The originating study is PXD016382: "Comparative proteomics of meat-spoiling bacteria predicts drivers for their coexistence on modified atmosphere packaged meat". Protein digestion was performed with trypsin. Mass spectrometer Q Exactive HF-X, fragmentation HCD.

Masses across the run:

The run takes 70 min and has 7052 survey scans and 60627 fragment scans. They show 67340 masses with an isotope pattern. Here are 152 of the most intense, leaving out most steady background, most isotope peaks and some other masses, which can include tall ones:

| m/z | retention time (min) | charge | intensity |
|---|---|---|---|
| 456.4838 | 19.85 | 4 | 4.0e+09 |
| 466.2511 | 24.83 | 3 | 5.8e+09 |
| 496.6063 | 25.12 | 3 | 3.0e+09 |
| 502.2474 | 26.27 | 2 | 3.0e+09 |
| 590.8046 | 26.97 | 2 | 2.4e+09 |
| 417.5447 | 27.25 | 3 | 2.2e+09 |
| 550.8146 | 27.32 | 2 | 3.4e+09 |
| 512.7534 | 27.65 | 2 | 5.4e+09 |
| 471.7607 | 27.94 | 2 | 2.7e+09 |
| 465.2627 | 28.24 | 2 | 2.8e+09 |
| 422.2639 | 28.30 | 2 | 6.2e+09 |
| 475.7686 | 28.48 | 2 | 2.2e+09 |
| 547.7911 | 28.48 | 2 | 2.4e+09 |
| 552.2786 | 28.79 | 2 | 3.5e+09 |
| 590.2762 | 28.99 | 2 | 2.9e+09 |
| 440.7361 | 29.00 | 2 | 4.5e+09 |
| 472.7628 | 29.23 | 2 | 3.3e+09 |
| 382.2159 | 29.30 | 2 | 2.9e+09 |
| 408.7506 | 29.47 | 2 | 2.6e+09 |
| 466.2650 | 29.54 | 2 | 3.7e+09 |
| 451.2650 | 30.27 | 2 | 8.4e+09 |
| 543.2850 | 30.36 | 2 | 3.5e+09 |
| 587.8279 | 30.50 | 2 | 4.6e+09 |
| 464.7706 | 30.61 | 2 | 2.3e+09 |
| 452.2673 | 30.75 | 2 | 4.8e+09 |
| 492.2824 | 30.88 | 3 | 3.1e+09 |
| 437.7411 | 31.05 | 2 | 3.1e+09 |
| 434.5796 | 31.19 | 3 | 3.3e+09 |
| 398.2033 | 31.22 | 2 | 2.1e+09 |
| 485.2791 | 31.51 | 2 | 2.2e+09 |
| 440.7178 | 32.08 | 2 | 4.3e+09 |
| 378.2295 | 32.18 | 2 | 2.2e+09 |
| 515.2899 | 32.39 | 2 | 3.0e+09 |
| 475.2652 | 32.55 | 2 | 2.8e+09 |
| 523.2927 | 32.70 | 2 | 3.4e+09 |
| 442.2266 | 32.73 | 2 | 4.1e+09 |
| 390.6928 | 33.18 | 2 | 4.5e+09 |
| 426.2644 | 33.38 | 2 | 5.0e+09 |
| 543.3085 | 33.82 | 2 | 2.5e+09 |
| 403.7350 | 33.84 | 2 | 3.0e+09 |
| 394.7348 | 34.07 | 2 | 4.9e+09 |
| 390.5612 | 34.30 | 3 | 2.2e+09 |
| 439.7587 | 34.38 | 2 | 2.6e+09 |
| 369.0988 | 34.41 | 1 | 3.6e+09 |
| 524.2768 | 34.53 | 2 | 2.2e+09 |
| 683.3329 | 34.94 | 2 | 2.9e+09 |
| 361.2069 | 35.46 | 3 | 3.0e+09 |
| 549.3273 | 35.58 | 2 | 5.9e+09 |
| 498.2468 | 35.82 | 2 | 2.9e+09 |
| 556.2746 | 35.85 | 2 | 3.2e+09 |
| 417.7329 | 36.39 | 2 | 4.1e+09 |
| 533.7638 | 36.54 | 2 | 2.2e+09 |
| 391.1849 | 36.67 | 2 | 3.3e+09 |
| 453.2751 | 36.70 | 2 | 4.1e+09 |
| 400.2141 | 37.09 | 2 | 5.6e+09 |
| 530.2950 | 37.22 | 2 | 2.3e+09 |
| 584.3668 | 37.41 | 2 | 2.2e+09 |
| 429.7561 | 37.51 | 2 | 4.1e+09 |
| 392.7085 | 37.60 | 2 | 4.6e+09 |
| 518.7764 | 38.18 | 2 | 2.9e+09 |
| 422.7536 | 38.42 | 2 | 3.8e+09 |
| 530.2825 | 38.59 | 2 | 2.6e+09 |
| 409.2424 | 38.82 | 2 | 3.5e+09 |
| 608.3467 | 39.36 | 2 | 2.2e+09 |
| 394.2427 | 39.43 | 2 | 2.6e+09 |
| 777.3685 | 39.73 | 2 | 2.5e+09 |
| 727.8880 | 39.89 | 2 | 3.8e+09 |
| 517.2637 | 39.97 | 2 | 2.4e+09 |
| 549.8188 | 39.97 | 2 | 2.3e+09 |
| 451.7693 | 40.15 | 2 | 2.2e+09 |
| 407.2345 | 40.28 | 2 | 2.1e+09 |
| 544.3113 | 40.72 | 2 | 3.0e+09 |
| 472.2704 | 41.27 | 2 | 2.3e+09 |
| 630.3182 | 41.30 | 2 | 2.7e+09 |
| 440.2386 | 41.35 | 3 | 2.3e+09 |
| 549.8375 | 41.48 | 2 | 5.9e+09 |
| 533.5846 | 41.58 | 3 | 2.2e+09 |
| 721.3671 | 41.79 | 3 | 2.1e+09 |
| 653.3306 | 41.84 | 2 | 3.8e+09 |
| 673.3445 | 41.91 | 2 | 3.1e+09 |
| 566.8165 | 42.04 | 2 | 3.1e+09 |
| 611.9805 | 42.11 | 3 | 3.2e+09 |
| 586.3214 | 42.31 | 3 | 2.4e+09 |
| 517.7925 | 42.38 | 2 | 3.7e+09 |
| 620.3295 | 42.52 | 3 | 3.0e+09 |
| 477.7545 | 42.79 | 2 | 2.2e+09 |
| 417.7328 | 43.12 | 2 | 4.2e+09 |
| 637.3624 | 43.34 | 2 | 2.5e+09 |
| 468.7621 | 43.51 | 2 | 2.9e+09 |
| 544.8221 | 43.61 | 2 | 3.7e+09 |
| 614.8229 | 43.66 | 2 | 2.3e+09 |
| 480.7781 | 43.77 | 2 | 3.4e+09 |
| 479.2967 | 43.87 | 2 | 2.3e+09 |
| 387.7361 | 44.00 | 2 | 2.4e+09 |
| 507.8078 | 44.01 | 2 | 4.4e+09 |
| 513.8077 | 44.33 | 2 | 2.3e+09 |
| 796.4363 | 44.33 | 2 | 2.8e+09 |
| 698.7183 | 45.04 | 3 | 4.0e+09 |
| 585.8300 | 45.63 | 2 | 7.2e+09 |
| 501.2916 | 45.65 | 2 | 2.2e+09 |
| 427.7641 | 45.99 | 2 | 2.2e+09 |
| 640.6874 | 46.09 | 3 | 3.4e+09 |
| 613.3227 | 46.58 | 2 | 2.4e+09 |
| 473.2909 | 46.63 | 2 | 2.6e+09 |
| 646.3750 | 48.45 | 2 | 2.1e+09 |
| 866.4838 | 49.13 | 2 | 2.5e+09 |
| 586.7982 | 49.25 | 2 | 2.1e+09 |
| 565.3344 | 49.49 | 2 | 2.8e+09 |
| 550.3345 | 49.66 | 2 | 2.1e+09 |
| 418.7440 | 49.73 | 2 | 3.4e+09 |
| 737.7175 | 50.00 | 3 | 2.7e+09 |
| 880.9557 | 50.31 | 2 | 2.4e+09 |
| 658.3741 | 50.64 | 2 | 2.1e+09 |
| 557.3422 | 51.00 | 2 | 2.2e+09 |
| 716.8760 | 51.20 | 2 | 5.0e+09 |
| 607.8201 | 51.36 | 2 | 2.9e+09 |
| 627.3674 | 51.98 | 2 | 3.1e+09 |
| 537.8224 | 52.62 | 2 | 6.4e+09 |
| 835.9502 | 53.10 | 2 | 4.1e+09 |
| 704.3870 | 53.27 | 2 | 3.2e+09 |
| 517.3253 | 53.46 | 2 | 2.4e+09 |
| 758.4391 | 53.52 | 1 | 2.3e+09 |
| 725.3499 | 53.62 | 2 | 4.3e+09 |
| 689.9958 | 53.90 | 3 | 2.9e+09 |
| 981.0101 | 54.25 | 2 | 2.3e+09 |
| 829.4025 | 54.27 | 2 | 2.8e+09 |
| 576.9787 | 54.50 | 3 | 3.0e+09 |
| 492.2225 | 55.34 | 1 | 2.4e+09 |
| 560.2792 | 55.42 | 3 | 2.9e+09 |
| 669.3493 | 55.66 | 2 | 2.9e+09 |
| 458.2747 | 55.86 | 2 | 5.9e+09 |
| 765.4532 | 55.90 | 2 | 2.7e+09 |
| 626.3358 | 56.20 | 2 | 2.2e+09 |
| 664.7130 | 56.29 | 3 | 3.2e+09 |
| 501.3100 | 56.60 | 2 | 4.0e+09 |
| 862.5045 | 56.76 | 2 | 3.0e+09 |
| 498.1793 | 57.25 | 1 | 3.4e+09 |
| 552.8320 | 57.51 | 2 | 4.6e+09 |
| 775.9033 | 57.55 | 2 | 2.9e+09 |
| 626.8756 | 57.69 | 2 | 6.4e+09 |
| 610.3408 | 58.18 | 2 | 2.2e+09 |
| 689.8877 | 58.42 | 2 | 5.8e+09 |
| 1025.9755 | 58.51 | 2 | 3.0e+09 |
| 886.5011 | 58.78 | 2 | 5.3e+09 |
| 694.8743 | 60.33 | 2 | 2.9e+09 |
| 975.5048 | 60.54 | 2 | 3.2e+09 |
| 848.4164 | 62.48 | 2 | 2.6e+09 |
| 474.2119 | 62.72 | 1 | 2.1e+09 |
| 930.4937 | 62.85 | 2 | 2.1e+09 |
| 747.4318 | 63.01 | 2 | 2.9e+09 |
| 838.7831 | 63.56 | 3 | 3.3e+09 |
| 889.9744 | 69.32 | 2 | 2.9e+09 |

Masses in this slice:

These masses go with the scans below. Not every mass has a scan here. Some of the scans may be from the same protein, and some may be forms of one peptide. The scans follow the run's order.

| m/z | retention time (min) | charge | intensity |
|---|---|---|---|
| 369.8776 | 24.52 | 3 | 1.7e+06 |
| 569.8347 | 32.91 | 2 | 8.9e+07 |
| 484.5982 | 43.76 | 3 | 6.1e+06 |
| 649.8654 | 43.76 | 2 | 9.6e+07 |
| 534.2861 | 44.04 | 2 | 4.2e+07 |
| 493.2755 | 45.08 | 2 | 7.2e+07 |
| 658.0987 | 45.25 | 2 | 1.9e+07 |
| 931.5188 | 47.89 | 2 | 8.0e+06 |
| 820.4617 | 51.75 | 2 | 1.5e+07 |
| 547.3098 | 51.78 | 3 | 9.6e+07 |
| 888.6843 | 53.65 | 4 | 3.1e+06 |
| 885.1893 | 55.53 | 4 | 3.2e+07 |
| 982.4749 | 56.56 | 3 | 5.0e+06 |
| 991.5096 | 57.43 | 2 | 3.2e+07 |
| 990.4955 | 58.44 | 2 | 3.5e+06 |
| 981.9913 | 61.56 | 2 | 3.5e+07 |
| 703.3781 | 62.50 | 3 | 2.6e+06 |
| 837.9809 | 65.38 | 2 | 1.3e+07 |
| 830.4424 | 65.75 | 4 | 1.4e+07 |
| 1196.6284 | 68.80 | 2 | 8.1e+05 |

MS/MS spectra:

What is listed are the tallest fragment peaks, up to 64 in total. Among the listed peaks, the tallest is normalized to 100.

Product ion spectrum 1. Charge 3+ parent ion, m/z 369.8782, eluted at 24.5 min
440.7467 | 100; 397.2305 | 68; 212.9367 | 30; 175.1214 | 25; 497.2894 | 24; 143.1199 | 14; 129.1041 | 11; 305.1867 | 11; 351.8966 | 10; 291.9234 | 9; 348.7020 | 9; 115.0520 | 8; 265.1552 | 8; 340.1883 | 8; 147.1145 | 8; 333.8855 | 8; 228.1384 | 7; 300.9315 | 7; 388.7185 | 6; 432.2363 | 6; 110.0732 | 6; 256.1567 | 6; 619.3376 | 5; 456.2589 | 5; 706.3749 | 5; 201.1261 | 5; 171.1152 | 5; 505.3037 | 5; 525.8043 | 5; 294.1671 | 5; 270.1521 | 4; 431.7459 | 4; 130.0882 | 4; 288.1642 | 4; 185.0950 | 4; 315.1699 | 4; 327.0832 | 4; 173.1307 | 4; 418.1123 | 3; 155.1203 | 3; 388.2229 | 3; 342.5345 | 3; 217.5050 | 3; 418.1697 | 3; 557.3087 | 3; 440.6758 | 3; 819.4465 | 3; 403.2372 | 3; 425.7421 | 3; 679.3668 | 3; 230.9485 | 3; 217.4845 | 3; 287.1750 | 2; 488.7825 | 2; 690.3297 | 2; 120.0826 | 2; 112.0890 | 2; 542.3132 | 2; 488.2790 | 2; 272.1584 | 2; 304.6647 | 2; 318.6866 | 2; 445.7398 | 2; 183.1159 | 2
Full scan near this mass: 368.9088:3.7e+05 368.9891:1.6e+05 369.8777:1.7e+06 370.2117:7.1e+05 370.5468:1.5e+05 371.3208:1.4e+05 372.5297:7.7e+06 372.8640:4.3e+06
Assigned peaks: [(175.12, "y(1) +R"), (403.24, "y(3) +ID"), (348.70, "y(5)^2 +HR"), (397.23, "y(6)^2 +P"), (440.75, "y(7)^2 +S"), (294.17, "y(7)^3"), (497.29, "y(8)^2 +L"), (525.80, "y(9)^2 +G"), (115.05, "b(2) +GG"), (228.14, "b(3) +L"), (315.17, "b(4) +S"), (542.31, "y(4)-NH3"), (679.37, "y(5)-NH3"), (340.19, "y(5)-NH3^2"), (388.22, "y(6)-H2O^2"), (388.72, "y(6)-NH3^2"), (431.75, "y(7)-H2O^2"), (432.24, "y(7)-NH3^2"), (488.28, "y(8)-H2O^2"), (488.78, "y(8)-NH3^2"), (287.18, "a(4)"), (143.12, "GL-CO internal"), (171.12, "GL internal"), (173.13, "LS-CO internal"), (183.12, "LS-H2O internal"), (185.10, "SP internal"), (201.13, "LS internal"), (619.34, "PHRID internal"), (110.07, "immonium H"), (112.09, "immonium R-NH3")]
Match: GGLSPHRIDR
ID confidence: highly likely
Protein: Phosphoenolpyruvate carboxylase (ppcA, A0AB35G241)

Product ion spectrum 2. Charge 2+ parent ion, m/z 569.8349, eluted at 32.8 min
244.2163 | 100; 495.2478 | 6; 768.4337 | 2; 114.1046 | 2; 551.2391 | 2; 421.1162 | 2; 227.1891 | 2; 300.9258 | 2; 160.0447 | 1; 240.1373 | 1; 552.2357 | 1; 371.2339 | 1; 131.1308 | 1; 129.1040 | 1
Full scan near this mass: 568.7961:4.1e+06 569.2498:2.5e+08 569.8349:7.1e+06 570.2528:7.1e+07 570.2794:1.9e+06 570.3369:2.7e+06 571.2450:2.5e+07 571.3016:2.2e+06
Assigned peaks: no ion series assigned
Match: unidentified

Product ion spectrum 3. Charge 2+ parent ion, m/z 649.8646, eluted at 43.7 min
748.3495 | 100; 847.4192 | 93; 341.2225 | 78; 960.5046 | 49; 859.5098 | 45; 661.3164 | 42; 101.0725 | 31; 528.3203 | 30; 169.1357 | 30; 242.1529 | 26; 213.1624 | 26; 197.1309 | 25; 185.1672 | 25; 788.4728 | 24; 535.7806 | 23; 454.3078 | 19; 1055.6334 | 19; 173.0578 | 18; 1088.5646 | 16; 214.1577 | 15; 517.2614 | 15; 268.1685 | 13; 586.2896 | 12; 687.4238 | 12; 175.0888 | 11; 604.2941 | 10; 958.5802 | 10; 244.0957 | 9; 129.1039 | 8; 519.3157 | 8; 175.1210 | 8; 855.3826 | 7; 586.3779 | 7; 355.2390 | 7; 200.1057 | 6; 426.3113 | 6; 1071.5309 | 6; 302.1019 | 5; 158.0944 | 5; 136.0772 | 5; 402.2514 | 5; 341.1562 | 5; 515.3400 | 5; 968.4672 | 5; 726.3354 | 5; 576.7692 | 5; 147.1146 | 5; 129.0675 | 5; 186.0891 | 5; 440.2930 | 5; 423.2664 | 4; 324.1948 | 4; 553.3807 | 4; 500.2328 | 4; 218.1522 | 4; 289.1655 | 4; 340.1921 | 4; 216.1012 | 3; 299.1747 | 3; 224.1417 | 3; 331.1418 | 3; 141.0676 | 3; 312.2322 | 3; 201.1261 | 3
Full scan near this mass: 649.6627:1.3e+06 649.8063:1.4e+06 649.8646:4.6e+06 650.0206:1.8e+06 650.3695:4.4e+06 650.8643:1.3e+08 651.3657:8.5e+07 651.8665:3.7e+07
Assigned peaks: [(175.12, "y(1) +R"), (289.17, "y(2) +N"), (402.25, "y(3) +I"), (515.34, "y(4) +L"), (586.38, "y(5) +A"), (687.42, "y(6) +T"), (788.47, "y(7) +T"), (859.51, "y(8) +A"), (958.58, "y(9) +V"), (1055.63, "y(10) +P"), (528.32, "y(10)^2"), (173.06, "b(2) +DG"), (244.10, "b(3) +A"), (158.09, "y(1)-NH3"), (519.32, "y(10)-H2O^2"), (216.10, "a(3)"), (268.17, "APV internal"), (341.22, "LIN internal")]
Match: DGAPVATTALINR
ID confidence: almost certain
Protein: Phosphoenolpyruvate carboxylase (ppcA, A0AB35G241)

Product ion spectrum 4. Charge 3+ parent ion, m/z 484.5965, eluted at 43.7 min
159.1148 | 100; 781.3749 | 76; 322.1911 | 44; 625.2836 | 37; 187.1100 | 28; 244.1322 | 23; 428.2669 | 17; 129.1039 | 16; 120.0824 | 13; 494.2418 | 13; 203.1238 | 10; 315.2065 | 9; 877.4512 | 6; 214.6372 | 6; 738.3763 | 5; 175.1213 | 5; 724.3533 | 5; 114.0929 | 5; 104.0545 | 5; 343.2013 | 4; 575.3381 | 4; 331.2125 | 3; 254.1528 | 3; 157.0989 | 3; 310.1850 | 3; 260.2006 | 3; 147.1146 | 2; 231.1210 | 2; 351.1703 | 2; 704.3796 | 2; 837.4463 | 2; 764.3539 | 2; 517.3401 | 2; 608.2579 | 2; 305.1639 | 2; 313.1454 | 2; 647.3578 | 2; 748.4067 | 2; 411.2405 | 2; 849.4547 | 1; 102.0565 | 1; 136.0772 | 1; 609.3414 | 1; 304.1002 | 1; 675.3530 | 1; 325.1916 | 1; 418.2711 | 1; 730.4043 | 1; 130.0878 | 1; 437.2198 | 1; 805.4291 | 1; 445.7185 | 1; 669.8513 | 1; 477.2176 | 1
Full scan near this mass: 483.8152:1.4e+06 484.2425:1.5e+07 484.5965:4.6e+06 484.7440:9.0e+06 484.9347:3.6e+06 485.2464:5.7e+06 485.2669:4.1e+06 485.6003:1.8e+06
Assigned peaks: [(175.12, "y(1) +R"), (331.21, "y(3) +GV"), (428.27, "y(4) +P"), (214.64, "y(4)^2"), (575.34, "y(5) +F"), (704.38, "y(6) +E"), (805.43, "y(7) +T"), (669.85, "y(11)^2"), (647.36, "b(5)"), (748.41, "b(6) +T"), (877.45, "b(7) +E"), (411.24, "y(4)-NH3"), (849.45, "a(7)"), (102.06, "immonium E"), (120.08, "immonium F"), (136.08, "immonium Y")]
Match: IDRYVTEFPGVR
ID confidence: highly likely
Protein: Phosphoenolpyruvate carboxylase (ppcA, A0AB35G241)
Probably co-isolated: SVGVMGDFR, charge 2, m/z 484.24; its peaks: b(2) 187.11, b(3) 244.13, y(2) 322.19, b(4) 343.20, y(3) 437.22, y(4) 494.24, y(5) 625.28, y(6) 724.35, y(7) 781.37

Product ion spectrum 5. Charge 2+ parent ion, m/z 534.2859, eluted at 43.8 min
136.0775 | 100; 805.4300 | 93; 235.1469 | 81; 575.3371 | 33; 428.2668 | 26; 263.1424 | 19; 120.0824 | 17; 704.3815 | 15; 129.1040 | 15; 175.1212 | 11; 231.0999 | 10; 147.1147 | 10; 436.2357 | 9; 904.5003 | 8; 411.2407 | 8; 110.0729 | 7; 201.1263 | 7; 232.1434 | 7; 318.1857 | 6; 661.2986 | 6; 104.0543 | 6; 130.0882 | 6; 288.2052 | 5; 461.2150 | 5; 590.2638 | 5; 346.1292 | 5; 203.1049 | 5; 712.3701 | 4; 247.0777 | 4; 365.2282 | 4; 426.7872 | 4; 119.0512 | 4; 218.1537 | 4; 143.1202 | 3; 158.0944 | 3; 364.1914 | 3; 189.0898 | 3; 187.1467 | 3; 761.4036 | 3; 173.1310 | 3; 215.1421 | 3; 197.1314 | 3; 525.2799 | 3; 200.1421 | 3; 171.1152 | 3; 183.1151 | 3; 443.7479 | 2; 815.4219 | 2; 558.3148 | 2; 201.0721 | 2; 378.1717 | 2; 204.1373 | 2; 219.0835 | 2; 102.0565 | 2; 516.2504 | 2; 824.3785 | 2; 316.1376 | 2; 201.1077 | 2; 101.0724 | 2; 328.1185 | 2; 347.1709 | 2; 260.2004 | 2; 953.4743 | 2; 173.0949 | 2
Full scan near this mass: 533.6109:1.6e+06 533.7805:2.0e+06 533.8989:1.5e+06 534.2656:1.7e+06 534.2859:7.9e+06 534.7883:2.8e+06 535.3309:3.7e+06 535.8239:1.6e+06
Relative to scan 4, this peptide measures about 384.21 Da lighter. Shared peaks include scan 4's y(1), y(4), y(5), y(6) and y(7). Moved by the same mass: that scan's b(5) to 263.14 (b(2) here), b(6) to 364.19 (b(3) here).
Assigned peaks: [(175.12, "y(1) +R"), (428.27, "y(4) +PGV"), (575.34, "y(5) +F"), (704.38, "y(6) +E"), (805.43, "y(7) +T"), (904.50, "y(8) +V"), (263.14, "b(2) +YV"), (364.19, "b(3) +T"), (158.09, "y(1)-NH3"), (411.24, "y(4)-NH3"), (558.31, "y(5)-NH3"), (443.75, "y(8)-H2O^2"), (235.15, "a(2)"), (525.28, "precursor-H2O^2"), (173.13, "VT-CO internal"), (183.12, "VT-H2O internal"), (201.13, "VT internal"), (203.10, "TE-CO internal"), (231.10, "TE internal"), (378.17, "TEF internal"), (102.06, "immonium E"), (120.08, "immonium F"), (136.08, "immonium Y")]
Match: YVTEFPGVR
ID confidence: almost certain
Protein: Phosphoenolpyruvate carboxylase (ppcA, A0AB35G241)

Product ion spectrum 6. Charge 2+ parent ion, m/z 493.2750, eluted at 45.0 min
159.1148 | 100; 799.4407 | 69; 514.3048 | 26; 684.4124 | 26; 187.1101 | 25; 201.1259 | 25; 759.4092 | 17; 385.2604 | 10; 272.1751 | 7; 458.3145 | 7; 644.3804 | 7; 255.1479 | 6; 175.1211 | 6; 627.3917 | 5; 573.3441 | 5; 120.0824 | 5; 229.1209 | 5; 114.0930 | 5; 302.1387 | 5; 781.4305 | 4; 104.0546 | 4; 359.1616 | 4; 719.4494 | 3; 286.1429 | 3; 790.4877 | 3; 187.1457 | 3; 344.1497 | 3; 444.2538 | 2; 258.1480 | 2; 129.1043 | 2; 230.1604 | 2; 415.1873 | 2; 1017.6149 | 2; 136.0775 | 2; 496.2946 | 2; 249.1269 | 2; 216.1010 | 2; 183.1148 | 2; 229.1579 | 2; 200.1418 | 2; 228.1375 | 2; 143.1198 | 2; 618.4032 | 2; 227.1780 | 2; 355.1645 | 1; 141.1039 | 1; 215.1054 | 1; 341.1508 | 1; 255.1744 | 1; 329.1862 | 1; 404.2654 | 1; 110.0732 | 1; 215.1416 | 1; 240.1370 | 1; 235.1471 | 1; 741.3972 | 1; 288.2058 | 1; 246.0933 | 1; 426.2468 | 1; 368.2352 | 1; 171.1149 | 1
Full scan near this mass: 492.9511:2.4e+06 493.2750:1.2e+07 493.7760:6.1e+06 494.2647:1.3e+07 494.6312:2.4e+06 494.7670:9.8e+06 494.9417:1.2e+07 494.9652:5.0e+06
Assigned peaks: [(175.12, "y(1) +R"), (272.18, "y(2) +P"), (385.26, "y(3) +L"), (514.30, "y(4) +E"), (627.39, "y(5) +I"), (684.41, "y(6) +G"), (799.44, "y(7) +D"), (187.11, "b(2) +SV"), (302.14, "b(3) +D"), (359.16, "b(4) +G"), (255.15, "y(2)-NH3"), (368.24, "y(3)-NH3"), (496.29, "y(4)-H2O"), (781.43, "y(7)-H2O"), (341.15, "b(4)-H2O"), (159.11, "a(2)"), (143.12, "GI-CO internal"), (171.11, "GI internal"), (215.11, "VD internal"), (286.14, "DGI internal")]
Match: SVDGIELPR
ID confidence: almost certain
Protein: Phosphoenolpyruvate carboxylase (ppcA, A0AB35G241)
Probably co-isolated: DLDADGIIR, charge 2, m/z 494.26; its peaks: b(2) 229.12, y(2) 288.21, b(3) 344.15, b(4) 415.19, y(4) 458.31, y(5) 573.34, y(6) 644.38, y(7) 759.41

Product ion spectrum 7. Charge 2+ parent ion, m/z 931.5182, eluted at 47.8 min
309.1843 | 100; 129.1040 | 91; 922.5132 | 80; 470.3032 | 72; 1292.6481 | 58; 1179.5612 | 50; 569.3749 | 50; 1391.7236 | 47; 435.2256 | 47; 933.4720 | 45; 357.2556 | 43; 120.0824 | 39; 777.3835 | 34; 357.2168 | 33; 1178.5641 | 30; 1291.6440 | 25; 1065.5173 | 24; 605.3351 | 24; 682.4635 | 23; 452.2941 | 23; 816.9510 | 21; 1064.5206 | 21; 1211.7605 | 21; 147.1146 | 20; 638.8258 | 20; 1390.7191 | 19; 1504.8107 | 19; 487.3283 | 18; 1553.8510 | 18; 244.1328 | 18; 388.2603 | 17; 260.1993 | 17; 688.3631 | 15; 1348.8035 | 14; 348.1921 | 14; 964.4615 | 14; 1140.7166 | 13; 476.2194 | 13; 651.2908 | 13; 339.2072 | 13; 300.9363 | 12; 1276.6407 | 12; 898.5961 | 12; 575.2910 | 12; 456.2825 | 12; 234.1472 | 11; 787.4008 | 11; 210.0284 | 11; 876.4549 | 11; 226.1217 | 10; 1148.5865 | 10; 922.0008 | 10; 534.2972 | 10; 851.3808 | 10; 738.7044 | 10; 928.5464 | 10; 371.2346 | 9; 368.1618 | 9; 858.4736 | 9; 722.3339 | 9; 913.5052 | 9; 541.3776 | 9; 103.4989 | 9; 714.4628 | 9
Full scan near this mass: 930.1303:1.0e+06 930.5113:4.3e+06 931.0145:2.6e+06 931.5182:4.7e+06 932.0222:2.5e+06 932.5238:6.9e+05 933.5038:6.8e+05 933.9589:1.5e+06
Assigned peaks: [(147.11, "y(1) +K"), (260.20, "y(2) +I"), (388.26, "y(3) +Q"), (487.33, "y(4) +V"), (714.46, "y(6) +QV"), (898.60, "y(8) +AL"), (1140.72, "y(10) +EI"), (1211.76, "y(11) +A"), (1348.80, "y(12) +H"), (651.29, "b(5)"), (722.33, "b(6) +A"), (851.38, "b(7) +E"), (964.46, "b(8) +I"), (1148.59, "b(10) +AL"), (1276.64, "b(11) +Q"), (638.83, "b(11)^2"), (688.36, "b(12)^2 +V"), (858.47, "b(15)^2 +VQI"), (129.10, "y(1)-H2O"), (371.23, "y(3)-NH3"), (470.30, "y(4)-NH3"), (569.37, "y(5)-NH3"), (368.16, "b(3)-H2O"), (922.51, "precursor-H2O^2")]
Match: EQQQHAEIALQVVQIK
ID confidence: almost certain
Protein: Phosphoenolpyruvate carboxylase (ppcA, A0AB35G241)
Probably co-isolated: IDKIVLNMGVGDAVSNSK, charge 2, m/z 930.51; its peaks: y(2) 234.15, y(3) 348.19, b(3) 357.22, y(4) 435.23, y(5) 534.30, y(6) 605.34, b(6) 682.46, y(8) 777.38, y(9) 876.45, y(10) 933.47, y(11) 1064.52, y(12) 1178.56, y(13) 1291.64, y(14) 1390.72

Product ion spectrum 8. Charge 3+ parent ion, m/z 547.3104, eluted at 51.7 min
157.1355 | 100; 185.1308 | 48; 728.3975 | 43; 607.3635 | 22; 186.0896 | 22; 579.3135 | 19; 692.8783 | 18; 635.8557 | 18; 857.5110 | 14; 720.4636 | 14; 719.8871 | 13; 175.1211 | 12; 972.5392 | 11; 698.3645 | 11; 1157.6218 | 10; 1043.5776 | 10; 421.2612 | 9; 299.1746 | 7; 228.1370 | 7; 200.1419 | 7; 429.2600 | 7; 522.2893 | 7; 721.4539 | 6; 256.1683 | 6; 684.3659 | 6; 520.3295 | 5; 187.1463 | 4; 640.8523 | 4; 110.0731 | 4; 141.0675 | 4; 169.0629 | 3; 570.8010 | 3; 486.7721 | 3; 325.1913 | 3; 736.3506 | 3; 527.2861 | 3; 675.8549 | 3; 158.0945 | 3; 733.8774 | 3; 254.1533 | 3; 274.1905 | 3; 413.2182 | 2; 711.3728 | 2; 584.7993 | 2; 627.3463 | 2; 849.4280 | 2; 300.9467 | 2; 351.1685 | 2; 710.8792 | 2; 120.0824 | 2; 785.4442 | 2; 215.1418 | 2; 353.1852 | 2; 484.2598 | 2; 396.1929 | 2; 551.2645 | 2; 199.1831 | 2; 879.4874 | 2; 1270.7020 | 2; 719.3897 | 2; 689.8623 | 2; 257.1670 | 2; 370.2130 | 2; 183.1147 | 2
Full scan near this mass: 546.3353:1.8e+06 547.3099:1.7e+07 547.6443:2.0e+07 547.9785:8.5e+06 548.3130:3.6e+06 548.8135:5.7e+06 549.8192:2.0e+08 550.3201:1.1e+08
Assigned peaks: [(175.12, "y(1) +R"), (274.19, "y(2) +V"), (421.26, "y(3) +F"), (520.33, "y(4) +V"), (607.36, "y(5) +S"), (857.51, "y(7) +HL"), (429.26, "y(7)^2"), (972.54, "y(8) +D"), (486.77, "y(8)^2"), (1043.58, "y(9) +A"), (522.29, "y(9)^2"), (1157.62, "y(10) +N"), (579.31, "y(10)^2"), (1270.70, "y(11) +L"), (635.86, "y(11)^2"), (692.88, "y(12)^2 +N"), (728.40, "y(13)^2 +A"), (185.13, "b(2) +AL"), (256.17, "b(3) +A"), (370.21, "b(4) +N"), (158.09, "y(1)-NH3"), (257.17, "y(2)-NH3"), (570.80, "y(10)-NH3^2"), (627.35, "y(11)-NH3^2"), (684.37, "y(12)-NH3^2"), (719.39, "y(13)-H2O^2"), (719.89, "y(13)-NH3^2"), (353.19, "b(4)-NH3"), (157.14, "a(2)"), (186.09, "AN internal"), (200.14, "NL-CO internal"), (228.14, "NL internal"), (299.17, "LAN internal"), (413.22, "ANLN internal"), (110.07, "immonium H"), (120.08, "immonium F")]
Match: ALANLNADHLSVFVR
ID confidence: almost certain
Protein: Phosphoenolpyruvate carboxylase (ppcA, A0AB35G241)

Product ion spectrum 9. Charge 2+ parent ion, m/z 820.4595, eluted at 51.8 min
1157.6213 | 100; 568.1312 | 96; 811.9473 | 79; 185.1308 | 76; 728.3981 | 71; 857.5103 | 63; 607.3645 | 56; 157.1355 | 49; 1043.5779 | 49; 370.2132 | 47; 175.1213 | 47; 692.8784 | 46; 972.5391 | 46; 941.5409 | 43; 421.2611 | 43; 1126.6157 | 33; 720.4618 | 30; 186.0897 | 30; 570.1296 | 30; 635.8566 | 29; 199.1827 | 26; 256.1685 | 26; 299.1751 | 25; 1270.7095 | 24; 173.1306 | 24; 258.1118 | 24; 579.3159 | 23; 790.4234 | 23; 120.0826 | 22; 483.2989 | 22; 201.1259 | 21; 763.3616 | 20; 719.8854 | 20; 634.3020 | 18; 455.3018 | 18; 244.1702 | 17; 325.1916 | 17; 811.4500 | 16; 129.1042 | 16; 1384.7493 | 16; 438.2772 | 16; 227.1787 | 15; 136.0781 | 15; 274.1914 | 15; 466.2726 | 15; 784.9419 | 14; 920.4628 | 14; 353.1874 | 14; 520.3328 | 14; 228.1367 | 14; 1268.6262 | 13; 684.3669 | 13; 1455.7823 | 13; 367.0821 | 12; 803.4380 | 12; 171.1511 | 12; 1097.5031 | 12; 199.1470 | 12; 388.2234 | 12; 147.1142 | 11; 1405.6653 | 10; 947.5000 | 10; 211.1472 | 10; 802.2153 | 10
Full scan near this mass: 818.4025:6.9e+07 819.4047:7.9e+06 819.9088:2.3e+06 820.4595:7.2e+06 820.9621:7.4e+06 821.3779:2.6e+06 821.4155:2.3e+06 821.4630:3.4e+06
Same neutral mass as scan 8, at another charge and at about the same time. Recurring here: scan 8's y(8), y(9), y(10), y(10)^2, y(11), y(11)^2, y(12)^2 and y(13)^2.
Assigned peaks: [(175.12, "y(1) +R"), (274.19, "y(2) +V"), (421.26, "y(3) +F"), (520.33, "y(4) +V"), (607.36, "y(5) +S"), (857.51, "y(7) +HL"), (972.54, "y(8) +D"), (1043.58, "y(9) +A"), (1157.62, "y(10) +N"), (579.32, "y(10)^2"), (1270.71, "y(11) +L"), (635.86, "y(11)^2"), (1384.75, "y(12) +N"), (692.88, "y(12)^2"), (1455.78, "y(13) +A"), (728.40, "y(13)^2"), (784.94, "y(14)^2 +L"), (185.13, "b(2) +AL"), (256.17, "b(3) +A"), (370.21, "b(4) +N"), (483.30, "b(5) +L"), (920.46, "b(9)"), (684.37, "y(12)-NH3^2"), (719.89, "y(13)-NH3^2"), (353.19, "b(4)-NH3"), (466.27, "b(5)-NH3"), (157.14, "a(2)"), (455.30, "a(5)"), (811.45, "precursor-H2O^2"), (811.95, "precursor-NH3^2"), (173.13, "LS-CO internal"), (186.09, "AN internal"), (201.13, "LS internal"), (228.14, "NL internal"), (299.18, "LAN internal"), (120.08, "immonium F")]
Match: ALANLNADHLSVFVR
ID confidence: almost certain
Protein: Phosphoenolpyruvate carboxylase (ppcA, A0AB35G241)

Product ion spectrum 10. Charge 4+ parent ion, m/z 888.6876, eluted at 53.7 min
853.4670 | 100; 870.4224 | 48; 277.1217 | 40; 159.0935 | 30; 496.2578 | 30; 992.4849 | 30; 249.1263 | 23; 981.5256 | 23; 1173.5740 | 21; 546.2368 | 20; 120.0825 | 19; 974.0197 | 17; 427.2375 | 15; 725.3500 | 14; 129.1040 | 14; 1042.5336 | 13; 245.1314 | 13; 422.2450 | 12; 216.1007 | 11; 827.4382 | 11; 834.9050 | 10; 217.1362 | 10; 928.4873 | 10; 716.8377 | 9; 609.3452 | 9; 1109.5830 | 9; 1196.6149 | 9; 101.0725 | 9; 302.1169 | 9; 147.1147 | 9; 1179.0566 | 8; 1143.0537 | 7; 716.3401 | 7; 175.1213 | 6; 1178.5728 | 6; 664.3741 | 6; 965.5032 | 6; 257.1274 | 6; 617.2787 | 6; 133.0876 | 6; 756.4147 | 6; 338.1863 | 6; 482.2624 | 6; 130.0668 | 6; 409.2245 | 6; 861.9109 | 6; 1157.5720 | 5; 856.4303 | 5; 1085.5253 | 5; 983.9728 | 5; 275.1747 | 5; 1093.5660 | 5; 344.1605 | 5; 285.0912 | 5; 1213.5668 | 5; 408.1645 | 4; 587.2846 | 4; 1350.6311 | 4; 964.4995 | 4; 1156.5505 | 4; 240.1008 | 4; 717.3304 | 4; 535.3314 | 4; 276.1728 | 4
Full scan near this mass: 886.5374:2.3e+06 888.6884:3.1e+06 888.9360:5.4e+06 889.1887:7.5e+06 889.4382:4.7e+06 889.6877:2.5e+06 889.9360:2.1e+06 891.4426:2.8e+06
Assigned peaks: [(175.12, "y(1) +R"), (338.19, "y(2) +Y"), (409.22, "y(3) +A"), (496.26, "y(4) +S"), (609.35, "y(5) +I"), (756.41, "y(6) +F"), (853.47, "y(7) +P"), (427.24, "y(7)^2"), (981.53, "y(8) +Q"), (1109.58, "y(9) +Q"), (1196.61, "y(10) +S"), (276.17, "b(2) +KF"), (834.91, "b(15)^2"), (870.42, "b(16)^2 +A"), (992.48, "b(18)^2 +PF"), (1085.53, "b(19)^2 +W"), (964.50, "y(8)-NH3"), (482.26, "y(8)-H2O^2"), (861.91, "b(16)-NH3^2"), (983.97, "b(18)-NH3^2"), (1213.57, "b(22)-NH3^2"), (216.10, "SQ internal"), (217.14, "FP-CO internal"), (245.13, "FP internal"), (257.13, "QQ internal"), (302.12, "WD internal"), (344.16, "SQQ internal"), (617.28, "PFWDA internal"), (101.07, "immonium Q"), (120.08, "immonium F"), (159.09, "immonium W")]
Match: KFPTIM[Oxidation]GTQHPDNANAPFWDASQQPFISAYR
ID confidence: almost certain
Protein: Phosphoenolpyruvate carboxylase (ppcA, A0AB35G241)

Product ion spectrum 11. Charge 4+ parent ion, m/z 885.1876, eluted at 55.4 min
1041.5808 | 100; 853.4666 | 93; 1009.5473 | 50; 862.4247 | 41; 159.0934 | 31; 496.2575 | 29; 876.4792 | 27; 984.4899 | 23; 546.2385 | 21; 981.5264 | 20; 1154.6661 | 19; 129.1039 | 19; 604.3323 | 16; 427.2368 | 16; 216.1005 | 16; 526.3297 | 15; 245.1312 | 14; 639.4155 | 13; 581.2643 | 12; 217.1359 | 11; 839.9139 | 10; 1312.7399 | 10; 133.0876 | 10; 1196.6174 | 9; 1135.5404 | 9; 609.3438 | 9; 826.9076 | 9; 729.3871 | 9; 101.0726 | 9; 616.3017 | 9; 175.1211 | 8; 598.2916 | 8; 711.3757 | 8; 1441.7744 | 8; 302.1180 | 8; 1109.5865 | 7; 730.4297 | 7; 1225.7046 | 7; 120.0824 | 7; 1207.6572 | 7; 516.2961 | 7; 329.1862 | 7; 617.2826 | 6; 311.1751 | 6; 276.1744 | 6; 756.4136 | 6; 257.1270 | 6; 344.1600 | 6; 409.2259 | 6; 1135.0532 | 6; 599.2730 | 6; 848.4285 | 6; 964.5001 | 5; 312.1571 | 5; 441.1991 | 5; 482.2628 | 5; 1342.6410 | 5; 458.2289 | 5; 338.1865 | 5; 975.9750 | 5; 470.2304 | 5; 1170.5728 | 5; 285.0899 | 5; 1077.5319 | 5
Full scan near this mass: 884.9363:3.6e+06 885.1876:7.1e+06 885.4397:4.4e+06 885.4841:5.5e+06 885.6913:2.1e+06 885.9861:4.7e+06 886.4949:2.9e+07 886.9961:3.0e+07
Assigned peaks: [(175.12, "y(1) +R"), (338.19, "y(2) +Y"), (409.23, "y(3) +A"), (496.26, "y(4) +S"), (609.34, "y(5) +I"), (756.41, "y(6) +F"), (853.47, "y(7) +P"), (427.24, "y(7)^2"), (981.53, "y(8) +Q"), (1109.59, "y(9) +Q"), (1196.62, "y(10) +S"), (276.17, "b(2) +KF"), (876.48, "b(8)"), (826.91, "b(15)^2"), (862.42, "b(16)^2 +A"), (984.49, "b(18)^2 +PF"), (1077.53, "b(19)^2 +W"), (964.50, "y(8)-NH3"), (482.26, "y(8)-H2O^2"), (975.98, "b(18)-NH3^2"), (216.10, "SQ internal"), (217.14, "FP-CO internal"), (245.13, "FP internal"), (257.13, "QQ internal"), (302.12, "WD internal"), (344.16, "SQQ internal"), (546.24, "PFWD internal"), (617.28, "PFWDA internal"), (101.07, "immonium Q"), (120.08, "immonium F"), (159.09, "immonium W")]
Match: KFPTIMGTQHPDNANAPFWDASQQPFISAYR isolated at M+2
ID confidence: almost certain
Protein: Phosphoenolpyruvate carboxylase (ppcA, A0AB35G241)

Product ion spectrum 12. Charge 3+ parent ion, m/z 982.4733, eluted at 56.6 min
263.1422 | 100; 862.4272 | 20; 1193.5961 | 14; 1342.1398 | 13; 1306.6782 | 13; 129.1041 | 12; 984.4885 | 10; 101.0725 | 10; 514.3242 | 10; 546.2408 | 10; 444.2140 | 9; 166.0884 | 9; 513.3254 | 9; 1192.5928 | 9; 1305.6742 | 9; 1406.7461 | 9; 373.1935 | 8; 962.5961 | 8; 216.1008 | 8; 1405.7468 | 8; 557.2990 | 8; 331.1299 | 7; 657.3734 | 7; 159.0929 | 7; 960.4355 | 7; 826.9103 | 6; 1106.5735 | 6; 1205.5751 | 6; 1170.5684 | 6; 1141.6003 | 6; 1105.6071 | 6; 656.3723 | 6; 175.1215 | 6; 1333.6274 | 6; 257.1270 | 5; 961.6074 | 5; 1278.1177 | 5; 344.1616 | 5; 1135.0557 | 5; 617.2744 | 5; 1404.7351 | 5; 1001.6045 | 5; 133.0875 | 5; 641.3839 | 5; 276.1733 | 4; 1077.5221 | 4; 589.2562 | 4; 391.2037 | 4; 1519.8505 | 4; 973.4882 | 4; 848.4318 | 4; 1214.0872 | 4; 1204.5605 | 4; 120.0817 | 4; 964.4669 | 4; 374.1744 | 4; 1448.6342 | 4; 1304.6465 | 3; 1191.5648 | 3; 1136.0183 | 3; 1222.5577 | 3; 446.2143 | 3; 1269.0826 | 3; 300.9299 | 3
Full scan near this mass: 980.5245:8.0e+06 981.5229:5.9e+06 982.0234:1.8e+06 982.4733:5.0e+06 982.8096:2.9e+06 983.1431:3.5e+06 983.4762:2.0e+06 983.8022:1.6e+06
Assigned peaks: [(166.09, "y(1) +F"), (263.14, "y(2) +P"), (391.20, "y(3) +Q"), (1222.56, "y(10)"), (276.17, "b(2) +KF"), (1141.60, "b(10)"), (826.91, "b(15)^2"), (862.43, "b(16)^2 +A"), (984.49, "b(18)^2 +PF"), (1077.52, "b(19)^2 +W"), (1135.06, "b(20)^2 +D"), (1170.57, "b(21)^2 +A"), (1214.09, "b(22)^2 +S"), (1278.12, "b(23)^2 +Q"), (1342.14, "b(24)^2 +Q"), (373.19, "y(3)-H2O"), (374.17, "y(3)-NH3"), (960.44, "y(8)-H2O"), (1204.56, "y(10)-H2O"), (1205.58, "b(22)-NH3^2"), (1333.63, "b(24)-NH3^2"), (216.10, "SQ internal"), (257.13, "QQ internal"), (344.16, "SQQ internal"), (546.24, "PFWD internal"), (101.07, "immonium Q"), (120.08, "immonium F"), (159.09, "immonium W")]
Match: KFPTIMGTQHPDNANAPFWDASQQPF
ID confidence: highly likely
Protein: Phosphoenolpyruvate carboxylase (ppcA, A0AB35G241)

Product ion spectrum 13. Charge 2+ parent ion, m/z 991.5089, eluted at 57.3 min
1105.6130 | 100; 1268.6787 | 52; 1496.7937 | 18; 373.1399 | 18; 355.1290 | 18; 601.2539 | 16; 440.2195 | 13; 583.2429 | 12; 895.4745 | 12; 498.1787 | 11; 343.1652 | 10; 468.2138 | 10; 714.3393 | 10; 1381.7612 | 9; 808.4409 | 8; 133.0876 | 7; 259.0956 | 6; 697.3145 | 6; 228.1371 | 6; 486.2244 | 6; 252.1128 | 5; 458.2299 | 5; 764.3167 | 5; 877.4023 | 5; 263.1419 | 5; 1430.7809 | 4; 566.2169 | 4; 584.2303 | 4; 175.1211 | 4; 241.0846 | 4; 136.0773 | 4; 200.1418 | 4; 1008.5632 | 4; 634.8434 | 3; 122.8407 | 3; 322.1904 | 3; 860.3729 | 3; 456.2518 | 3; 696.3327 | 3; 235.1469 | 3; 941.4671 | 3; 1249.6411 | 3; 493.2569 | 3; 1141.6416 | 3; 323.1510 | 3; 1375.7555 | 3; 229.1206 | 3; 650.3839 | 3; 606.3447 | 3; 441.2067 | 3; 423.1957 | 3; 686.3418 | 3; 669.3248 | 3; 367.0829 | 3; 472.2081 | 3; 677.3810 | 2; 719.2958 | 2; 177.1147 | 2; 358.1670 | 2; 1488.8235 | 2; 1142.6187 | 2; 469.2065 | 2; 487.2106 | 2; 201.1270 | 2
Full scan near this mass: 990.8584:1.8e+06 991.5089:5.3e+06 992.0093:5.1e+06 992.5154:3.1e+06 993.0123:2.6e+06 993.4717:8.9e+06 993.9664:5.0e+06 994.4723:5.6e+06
Assigned peaks: [(175.12, "y(1) +R"), (322.19, "y(2) +F"), (808.44, "y(8)"), (895.47, "y(9) +S"), (1008.56, "y(10) +I"), (1105.61, "y(11) +P"), (1268.68, "y(12) +Y"), (634.84, "y(12)^2"), (1381.76, "y(13) +I"), (1496.79, "y(14) +D"), (259.10, "b(2) +EE"), (373.14, "b(3) +N"), (486.22, "b(4) +I"), (601.25, "b(5) +D"), (714.34, "b(6) +I"), (877.40, "b(7) +Y"), (241.08, "b(2)-H2O"), (355.13, "b(3)-H2O"), (468.21, "b(4)-H2O"), (583.24, "b(5)-H2O"), (584.23, "b(5)-NH3"), (696.33, "b(6)-H2O"), (697.31, "b(6)-NH3"), (860.37, "b(7)-NH3"), (458.23, "a(4)"), (686.34, "a(6)"), (200.14, "NI-CO internal"), (201.13, "IS internal"), (228.14, "NI internal"), (229.12, "ID internal"), (343.17, "NID internal"), (456.25, "NIDI internal"), (472.21, "ENID internal"), (136.08, "immonium Y")]
Match: EENIDIYPISGTGSAIFR
ID confidence: almost certain
Protein: Phosphoenolpyruvate carboxylase (ppcA, A0AB35G241)
Probably co-isolated: NHAGLIAYGPLAEGLLTDR, charge 2, m/z 991.04; its peaks: b(2) 252.11, b(3) 323.15, b(5) 493.26, b(6) 606.34, b(7) 677.38, y(11) 1141.64, y(14) 1488.82

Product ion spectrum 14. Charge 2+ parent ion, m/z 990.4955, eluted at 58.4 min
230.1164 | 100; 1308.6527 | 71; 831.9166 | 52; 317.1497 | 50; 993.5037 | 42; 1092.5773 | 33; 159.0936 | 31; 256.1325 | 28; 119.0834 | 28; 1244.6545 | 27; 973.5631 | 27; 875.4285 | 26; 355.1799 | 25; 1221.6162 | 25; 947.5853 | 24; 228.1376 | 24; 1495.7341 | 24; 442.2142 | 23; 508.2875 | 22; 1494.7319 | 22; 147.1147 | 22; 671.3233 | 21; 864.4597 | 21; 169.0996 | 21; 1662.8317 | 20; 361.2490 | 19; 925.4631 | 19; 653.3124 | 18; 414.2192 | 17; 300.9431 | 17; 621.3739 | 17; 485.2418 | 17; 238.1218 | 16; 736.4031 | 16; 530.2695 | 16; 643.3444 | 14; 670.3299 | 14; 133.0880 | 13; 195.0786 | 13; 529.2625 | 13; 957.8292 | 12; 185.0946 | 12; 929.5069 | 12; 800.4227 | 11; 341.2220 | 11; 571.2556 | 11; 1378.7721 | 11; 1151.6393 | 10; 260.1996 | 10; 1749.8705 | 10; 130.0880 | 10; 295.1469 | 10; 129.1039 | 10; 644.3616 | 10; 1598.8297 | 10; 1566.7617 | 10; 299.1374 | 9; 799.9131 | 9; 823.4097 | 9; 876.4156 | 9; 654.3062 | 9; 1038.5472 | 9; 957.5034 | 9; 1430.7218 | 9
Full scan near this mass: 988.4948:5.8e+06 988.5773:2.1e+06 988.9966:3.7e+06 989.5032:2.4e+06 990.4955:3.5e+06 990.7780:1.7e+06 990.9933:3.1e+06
Assigned peaks: [(147.11, "y(1) +K"), (260.20, "y(2) +L"), (361.25, "y(3) +T"), (508.29, "y(4) +M[Oxidation]"), (621.37, "y(5) +I"), (736.40, "y(6) +D"), (864.46, "y(7) +Q"), (993.50, "y(8) +E"), (1092.58, "y(9) +V"), (1221.62, "y(10) +E"), (1308.65, "y(11) +S"), (1494.73, "y(12) +W"), (1662.83, "y(14) +PA"), (831.92, "y(14)^2"), (1749.87, "y(15) +S"), (875.43, "y(15)^2"), (230.12, "b(2) +TQ"), (317.15, "b(3) +S"), (485.24, "b(5) +PA"), (671.32, "b(6) +W"), (129.10, "y(1)-H2O"), (130.09, "y(1)-NH3"), (929.51, "y(8)-CH4SO"), (1244.65, "y(11)-CH4SO"), (1598.83, "y(14)-CH4SO"), (799.91, "y(14)-CH4SO^2"), (823.41, "y(14)-NH3^2"), (299.14, "b(3)-H2O"), (653.31, "b(6)-H2O"), (169.10, "PA internal"), (185.09, "SP internal"), (238.12, "SPA-H2O internal"), (256.13, "SPA internal"), (355.18, "PAW internal"), (442.21, "SPAW internal"), (571.26, "PAWSE internal"), (670.33, "PAWSEV internal"), (159.09, "immonium W"), (1495.73, "y(12) iso1")]
Match: TQSPAWSEVEQDIM[Oxidation]TLK isolated at M+1
ID confidence: almost certain
Protein: Phosphoenolpyruvate carboxylase (ppcA, A0AB35G241)

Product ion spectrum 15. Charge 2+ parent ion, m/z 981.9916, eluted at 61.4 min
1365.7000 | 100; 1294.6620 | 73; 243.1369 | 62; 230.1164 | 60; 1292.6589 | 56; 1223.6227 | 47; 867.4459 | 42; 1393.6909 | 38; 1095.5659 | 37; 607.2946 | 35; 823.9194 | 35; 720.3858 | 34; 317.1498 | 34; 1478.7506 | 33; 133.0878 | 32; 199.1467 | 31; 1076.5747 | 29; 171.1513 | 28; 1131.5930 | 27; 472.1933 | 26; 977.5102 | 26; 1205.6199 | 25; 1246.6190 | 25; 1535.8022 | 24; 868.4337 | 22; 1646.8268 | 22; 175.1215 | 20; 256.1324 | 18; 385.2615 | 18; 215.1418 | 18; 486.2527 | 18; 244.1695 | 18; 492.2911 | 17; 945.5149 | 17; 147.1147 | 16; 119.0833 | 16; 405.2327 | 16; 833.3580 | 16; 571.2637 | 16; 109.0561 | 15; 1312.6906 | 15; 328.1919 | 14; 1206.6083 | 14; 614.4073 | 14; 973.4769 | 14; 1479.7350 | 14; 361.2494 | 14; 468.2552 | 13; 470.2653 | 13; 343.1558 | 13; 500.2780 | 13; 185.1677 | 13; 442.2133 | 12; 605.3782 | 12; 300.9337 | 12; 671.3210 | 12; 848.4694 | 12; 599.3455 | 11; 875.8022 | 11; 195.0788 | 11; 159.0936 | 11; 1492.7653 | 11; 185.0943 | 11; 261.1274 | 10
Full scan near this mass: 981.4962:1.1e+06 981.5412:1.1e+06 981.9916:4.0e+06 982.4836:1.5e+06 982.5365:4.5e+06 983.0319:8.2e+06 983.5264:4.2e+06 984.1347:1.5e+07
Assigned peaks: [(147.11, "y(1) +K"), (361.25, "y(3) +TL"), (492.29, "y(4) +M"), (605.38, "y(5) +I"), (848.47, "y(7) +QD"), (977.51, "y(8) +E"), (1076.57, "y(9) +V"), (1205.62, "y(10) +E"), (1292.66, "y(11) +S"), (1478.75, "y(12) +W"), (1646.83, "y(14) +PA"), (823.92, "y(14)^2"), (867.45, "y(15)^2 +S"), (230.12, "b(2) +TQ"), (317.15, "b(3) +S"), (671.32, "b(6) +PAW"), (973.48, "precursor-NH3^2"), (256.13, "SPA internal"), (442.21, "SPAW internal"), (159.09, "immonium W")]
Match: TQSPAWSEVEQDIMTLK
ID confidence: almost certain
Protein: Phosphoenolpyruvate carboxylase (ppcA, A0AB35G241)
Probably co-isolated: VVETGIAAQDLFLSDMVR, charge 2, m/z 982.53; its peaks: y(1) 175.12, b(2) 199.15, b(3) 328.19, y(3) 405.23, b(6) 599.35, y(5) 607.29, y(9) 1095.57, y(10) 1223.62, y(11) 1294.66, y(12) 1365.70, y(14) 1535.80

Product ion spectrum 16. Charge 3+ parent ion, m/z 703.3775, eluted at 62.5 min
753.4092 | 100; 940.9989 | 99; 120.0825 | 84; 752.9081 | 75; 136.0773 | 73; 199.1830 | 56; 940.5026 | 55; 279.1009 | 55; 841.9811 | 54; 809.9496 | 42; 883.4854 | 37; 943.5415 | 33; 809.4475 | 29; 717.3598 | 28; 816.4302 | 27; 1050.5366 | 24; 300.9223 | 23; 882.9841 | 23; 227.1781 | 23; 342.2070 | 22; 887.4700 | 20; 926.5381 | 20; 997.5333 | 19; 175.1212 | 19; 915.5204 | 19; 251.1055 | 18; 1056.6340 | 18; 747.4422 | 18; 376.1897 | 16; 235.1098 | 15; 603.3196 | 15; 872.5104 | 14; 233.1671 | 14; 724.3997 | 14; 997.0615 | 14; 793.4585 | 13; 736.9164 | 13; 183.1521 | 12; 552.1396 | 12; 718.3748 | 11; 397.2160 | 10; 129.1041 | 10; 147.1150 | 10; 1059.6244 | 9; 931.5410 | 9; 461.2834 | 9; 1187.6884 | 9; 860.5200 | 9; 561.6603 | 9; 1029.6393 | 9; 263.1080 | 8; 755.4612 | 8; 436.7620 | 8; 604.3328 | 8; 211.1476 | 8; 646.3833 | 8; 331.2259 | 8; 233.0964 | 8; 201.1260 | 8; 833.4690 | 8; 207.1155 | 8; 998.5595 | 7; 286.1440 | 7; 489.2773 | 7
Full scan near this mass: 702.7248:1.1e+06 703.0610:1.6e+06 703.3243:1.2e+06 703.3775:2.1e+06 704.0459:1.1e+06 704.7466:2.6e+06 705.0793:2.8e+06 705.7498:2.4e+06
Assigned peaks: [(147.12, "y(1) +K"), (646.38, "y(5)"), (747.44, "y(6) +T"), (860.52, "y(7) +I"), (931.54, "y(8) +A"), (1059.62, "y(9) +Q"), (1187.69, "y(10) +Q"), (736.92, "y(13)^2 +ADV"), (793.46, "y(14)^2 +L"), (841.98, "y(15)^2 +P"), (561.66, "y(15)^3"), (915.52, "y(16)^2 +F"), (279.10, "b(2) +YD"), (129.10, "y(1)-H2O"), (833.47, "y(15)-NH3^2"), (251.11, "a(2)"), (286.14, "ADV internal"), (397.22, "PLAD internal"), (120.08, "immonium F"), (136.08, "immonium Y")]
Match: YDFPLADVQQAITELKEK
ID confidence: highly likely
Protein: Phosphoenolpyruvate carboxylase (ppcA, A0AB35G241)

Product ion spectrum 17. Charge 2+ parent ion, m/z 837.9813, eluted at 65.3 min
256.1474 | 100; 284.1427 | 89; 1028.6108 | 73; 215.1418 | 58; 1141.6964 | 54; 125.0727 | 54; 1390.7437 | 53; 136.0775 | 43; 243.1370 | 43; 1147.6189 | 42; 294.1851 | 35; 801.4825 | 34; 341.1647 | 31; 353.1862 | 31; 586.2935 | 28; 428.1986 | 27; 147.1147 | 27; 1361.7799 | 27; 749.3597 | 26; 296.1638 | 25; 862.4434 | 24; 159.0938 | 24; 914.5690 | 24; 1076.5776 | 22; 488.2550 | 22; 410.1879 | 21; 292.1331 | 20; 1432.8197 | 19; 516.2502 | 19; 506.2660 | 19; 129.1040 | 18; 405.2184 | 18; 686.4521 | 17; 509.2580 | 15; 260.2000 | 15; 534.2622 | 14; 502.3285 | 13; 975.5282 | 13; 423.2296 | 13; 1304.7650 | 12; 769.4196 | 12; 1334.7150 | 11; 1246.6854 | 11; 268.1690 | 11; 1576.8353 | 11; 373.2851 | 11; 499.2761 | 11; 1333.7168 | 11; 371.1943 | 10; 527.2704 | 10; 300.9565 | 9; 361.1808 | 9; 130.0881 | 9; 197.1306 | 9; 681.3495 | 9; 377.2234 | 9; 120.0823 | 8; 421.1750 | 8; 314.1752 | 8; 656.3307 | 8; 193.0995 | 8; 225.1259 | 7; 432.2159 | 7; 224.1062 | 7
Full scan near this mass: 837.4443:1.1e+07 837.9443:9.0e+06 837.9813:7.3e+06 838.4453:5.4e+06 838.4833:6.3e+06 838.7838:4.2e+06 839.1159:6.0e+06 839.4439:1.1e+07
Assigned peaks: [(147.11, "y(1) +K"), (260.20, "y(2) +L"), (373.29, "y(3) +I"), (502.33, "y(4) +E"), (686.45, "y(6) +AL"), (801.48, "y(7) +D"), (914.57, "y(8) +L"), (1028.61, "y(9) +N"), (1141.70, "y(10) +I"), (1304.77, "y(11) +Y"), (1361.78, "y(12) +G"), (1432.82, "y(13) +A"), (243.14, "b(2) +EL"), (314.18, "b(3) +A"), (371.19, "b(4) +G"), (534.26, "b(5) +Y"), (129.10, "y(1)-H2O"), (130.09, "y(1)-NH3"), (225.13, "b(2)-H2O"), (296.16, "b(3)-H2O"), (353.19, "b(4)-H2O"), (516.25, "b(5)-H2O"), (215.14, "a(2)"), (506.27, "a(5)"), (292.13, "AGY internal"), (405.22, "LAGY internal"), (136.08, "immonium Y")]
Match: ELAGYINLDALEILK
ID confidence: almost certain
Protein: Phosphoenolpyruvate carboxylase (ppcA, A0AB35G241)

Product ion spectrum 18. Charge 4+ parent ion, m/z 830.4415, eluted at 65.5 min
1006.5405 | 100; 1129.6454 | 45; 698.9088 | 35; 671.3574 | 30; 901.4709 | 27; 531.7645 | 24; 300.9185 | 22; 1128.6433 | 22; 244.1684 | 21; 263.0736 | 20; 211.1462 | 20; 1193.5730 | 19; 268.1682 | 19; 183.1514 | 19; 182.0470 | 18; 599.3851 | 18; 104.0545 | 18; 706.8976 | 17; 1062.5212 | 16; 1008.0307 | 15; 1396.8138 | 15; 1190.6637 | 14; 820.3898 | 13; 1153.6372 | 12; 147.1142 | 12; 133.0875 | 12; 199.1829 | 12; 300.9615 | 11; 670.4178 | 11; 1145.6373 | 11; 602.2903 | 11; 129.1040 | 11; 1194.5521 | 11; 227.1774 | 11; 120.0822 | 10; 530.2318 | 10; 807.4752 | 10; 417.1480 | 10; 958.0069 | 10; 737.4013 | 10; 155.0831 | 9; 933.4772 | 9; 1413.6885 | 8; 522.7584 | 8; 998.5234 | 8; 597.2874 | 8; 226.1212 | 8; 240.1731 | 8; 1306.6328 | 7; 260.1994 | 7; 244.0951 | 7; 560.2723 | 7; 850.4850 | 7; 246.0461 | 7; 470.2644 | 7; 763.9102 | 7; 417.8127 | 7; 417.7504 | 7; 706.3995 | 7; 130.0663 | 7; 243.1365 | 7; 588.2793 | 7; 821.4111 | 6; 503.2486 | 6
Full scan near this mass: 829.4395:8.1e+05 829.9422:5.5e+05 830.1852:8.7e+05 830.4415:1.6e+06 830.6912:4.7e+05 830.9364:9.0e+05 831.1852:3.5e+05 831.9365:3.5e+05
Assigned peaks: [(147.11, "y(1) +K"), (260.20, "y(2) +L"), (599.39, "y(5) +PEI"), (670.42, "y(6) +A"), (807.48, "y(7) +H"), (901.47, "y(15)^2"), (958.01, "y(16)^2 +L"), (1006.54, "y(17)^2 +P"), (671.36, "y(17)^3"), (560.27, "b(5)"), (820.39, "b(7) +PY"), (933.48, "b(8) +I"), (1062.52, "b(9) +E"), (531.76, "b(9)^2"), (1193.57, "b(10) +M"), (597.29, "b(10)^2"), (1306.63, "b(11) +I"), (129.10, "y(1)-H2O"), (522.76, "b(9)-H2O^2"), (588.28, "b(10)-H2O^2"), (183.15, "IP-CO internal"), (199.18, "IL-CO internal"), (211.15, "IP internal"), (227.18, "IL internal"), (243.14, "IE internal"), (602.29, "PLFED internal"), (104.05, "immonium M"), (120.08, "immonium F")]
Match: TDKNTPYIEMIPLFEDFNTQLHAPEILK isolated at M+1
ID confidence: highly likely
Protein: Phosphoenolpyruvate carboxylase (ppcA, A0AB35G241)

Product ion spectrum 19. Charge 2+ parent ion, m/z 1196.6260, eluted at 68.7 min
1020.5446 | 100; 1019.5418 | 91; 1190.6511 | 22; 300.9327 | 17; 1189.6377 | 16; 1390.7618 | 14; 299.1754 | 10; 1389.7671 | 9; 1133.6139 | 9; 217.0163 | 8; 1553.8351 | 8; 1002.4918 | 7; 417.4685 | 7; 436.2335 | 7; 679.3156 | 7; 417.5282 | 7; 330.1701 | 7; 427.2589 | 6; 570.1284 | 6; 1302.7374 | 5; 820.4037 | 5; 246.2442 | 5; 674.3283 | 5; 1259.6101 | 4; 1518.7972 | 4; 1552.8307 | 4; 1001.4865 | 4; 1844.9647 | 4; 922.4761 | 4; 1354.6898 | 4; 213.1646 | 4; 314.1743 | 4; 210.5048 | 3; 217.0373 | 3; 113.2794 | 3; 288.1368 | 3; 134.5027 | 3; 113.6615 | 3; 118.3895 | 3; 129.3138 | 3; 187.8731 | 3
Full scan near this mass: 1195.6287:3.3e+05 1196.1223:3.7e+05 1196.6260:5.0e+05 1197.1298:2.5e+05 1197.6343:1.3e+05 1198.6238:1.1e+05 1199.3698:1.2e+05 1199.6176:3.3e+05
Assigned peaks: [(436.23, "y(4)"), (922.48, "y(8)"), (1019.54, "y(9) +P"), (1189.64, "y(11) +GI"), (1302.74, "y(12) +I"), (1389.77, "y(13) +S"), (1552.83, "y(14) +Y"), (299.18, "b(3) +AIN"), (1001.49, "b(9)"), (674.33, "b(7)-NH3"), (820.40, "b(8)-H2O"), (1354.69, "b(13)-NH3"), (1002.49, "b(9) iso1"), (1020.54, "y(9) iso1"), (1190.65, "y(11) iso1"), (1390.76, "y(13) iso1"), (1553.84, "y(14) iso1")]
Match: AINFTGSFYSIGIPPEFIGFGR isolated at M+2
ID confidence: highly likely
Protein: Phosphoenolpyruvate carboxylase (ppcA, A0AB35G241)

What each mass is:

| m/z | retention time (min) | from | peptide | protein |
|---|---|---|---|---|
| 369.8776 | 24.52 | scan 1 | GGLSPHRIDR | ppcA |
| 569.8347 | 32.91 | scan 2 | unlabelled | - |
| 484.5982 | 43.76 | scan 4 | IDRYVTEFPGVR | ppcA |
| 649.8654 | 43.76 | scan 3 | DGAPVATTALINR | ppcA |
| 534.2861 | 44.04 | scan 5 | YVTEFPGVR | ppcA |
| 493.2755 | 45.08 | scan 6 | SVDGIELPR | ppcA |
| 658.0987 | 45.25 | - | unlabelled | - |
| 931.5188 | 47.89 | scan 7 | EQQQHAEIALQVVQIK | ppcA |
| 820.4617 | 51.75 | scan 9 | ALANLNADHLSVFVR | ppcA |
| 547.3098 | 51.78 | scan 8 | ALANLNADHLSVFVR | ppcA |
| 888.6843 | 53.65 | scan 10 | KFPTIM[Oxidation]GTQHPDNANAPFWDASQQPFISAYR | ppcA |
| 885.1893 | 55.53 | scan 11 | KFPTIMGTQHPDNANAPFWDASQQPFISAYR isolated at M+2 | ppcA |
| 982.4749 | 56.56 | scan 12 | KFPTIMGTQHPDNANAPFWDASQQPF | ppcA |
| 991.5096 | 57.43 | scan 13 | EENIDIYPISGTGSAIFR | ppcA |
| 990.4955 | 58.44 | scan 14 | TQSPAWSEVEQDIM[Oxidation]TLK isolated at M+1 | ppcA |
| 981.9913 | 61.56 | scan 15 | TQSPAWSEVEQDIMTLK | ppcA |
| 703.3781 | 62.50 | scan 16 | YDFPLADVQQAITELKEK | ppcA |
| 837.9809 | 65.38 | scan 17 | ELAGYINLDALEILK | ppcA |
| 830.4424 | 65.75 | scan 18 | TDKNTPYIEMIPLFEDFNTQLHAPEILK isolated at M+1 | ppcA |
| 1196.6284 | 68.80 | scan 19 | AINFTGSFYSIGIPPEFIGFGR isolated at M+2 | ppcA |

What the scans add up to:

- Scans 1, 3, 4, 5, 6, 7, 8, 9, 10, 11, 12, 13, 14, 15, 16, 17, 18 and 19: 15 peptides of Phosphoenolpyruvate carboxylase (ppcA, A0AB35G241). These scans cover residues 5-35, 162-189, 241-277, 287-304, 368-413, 424-455 and 468-496 of its 505 residues.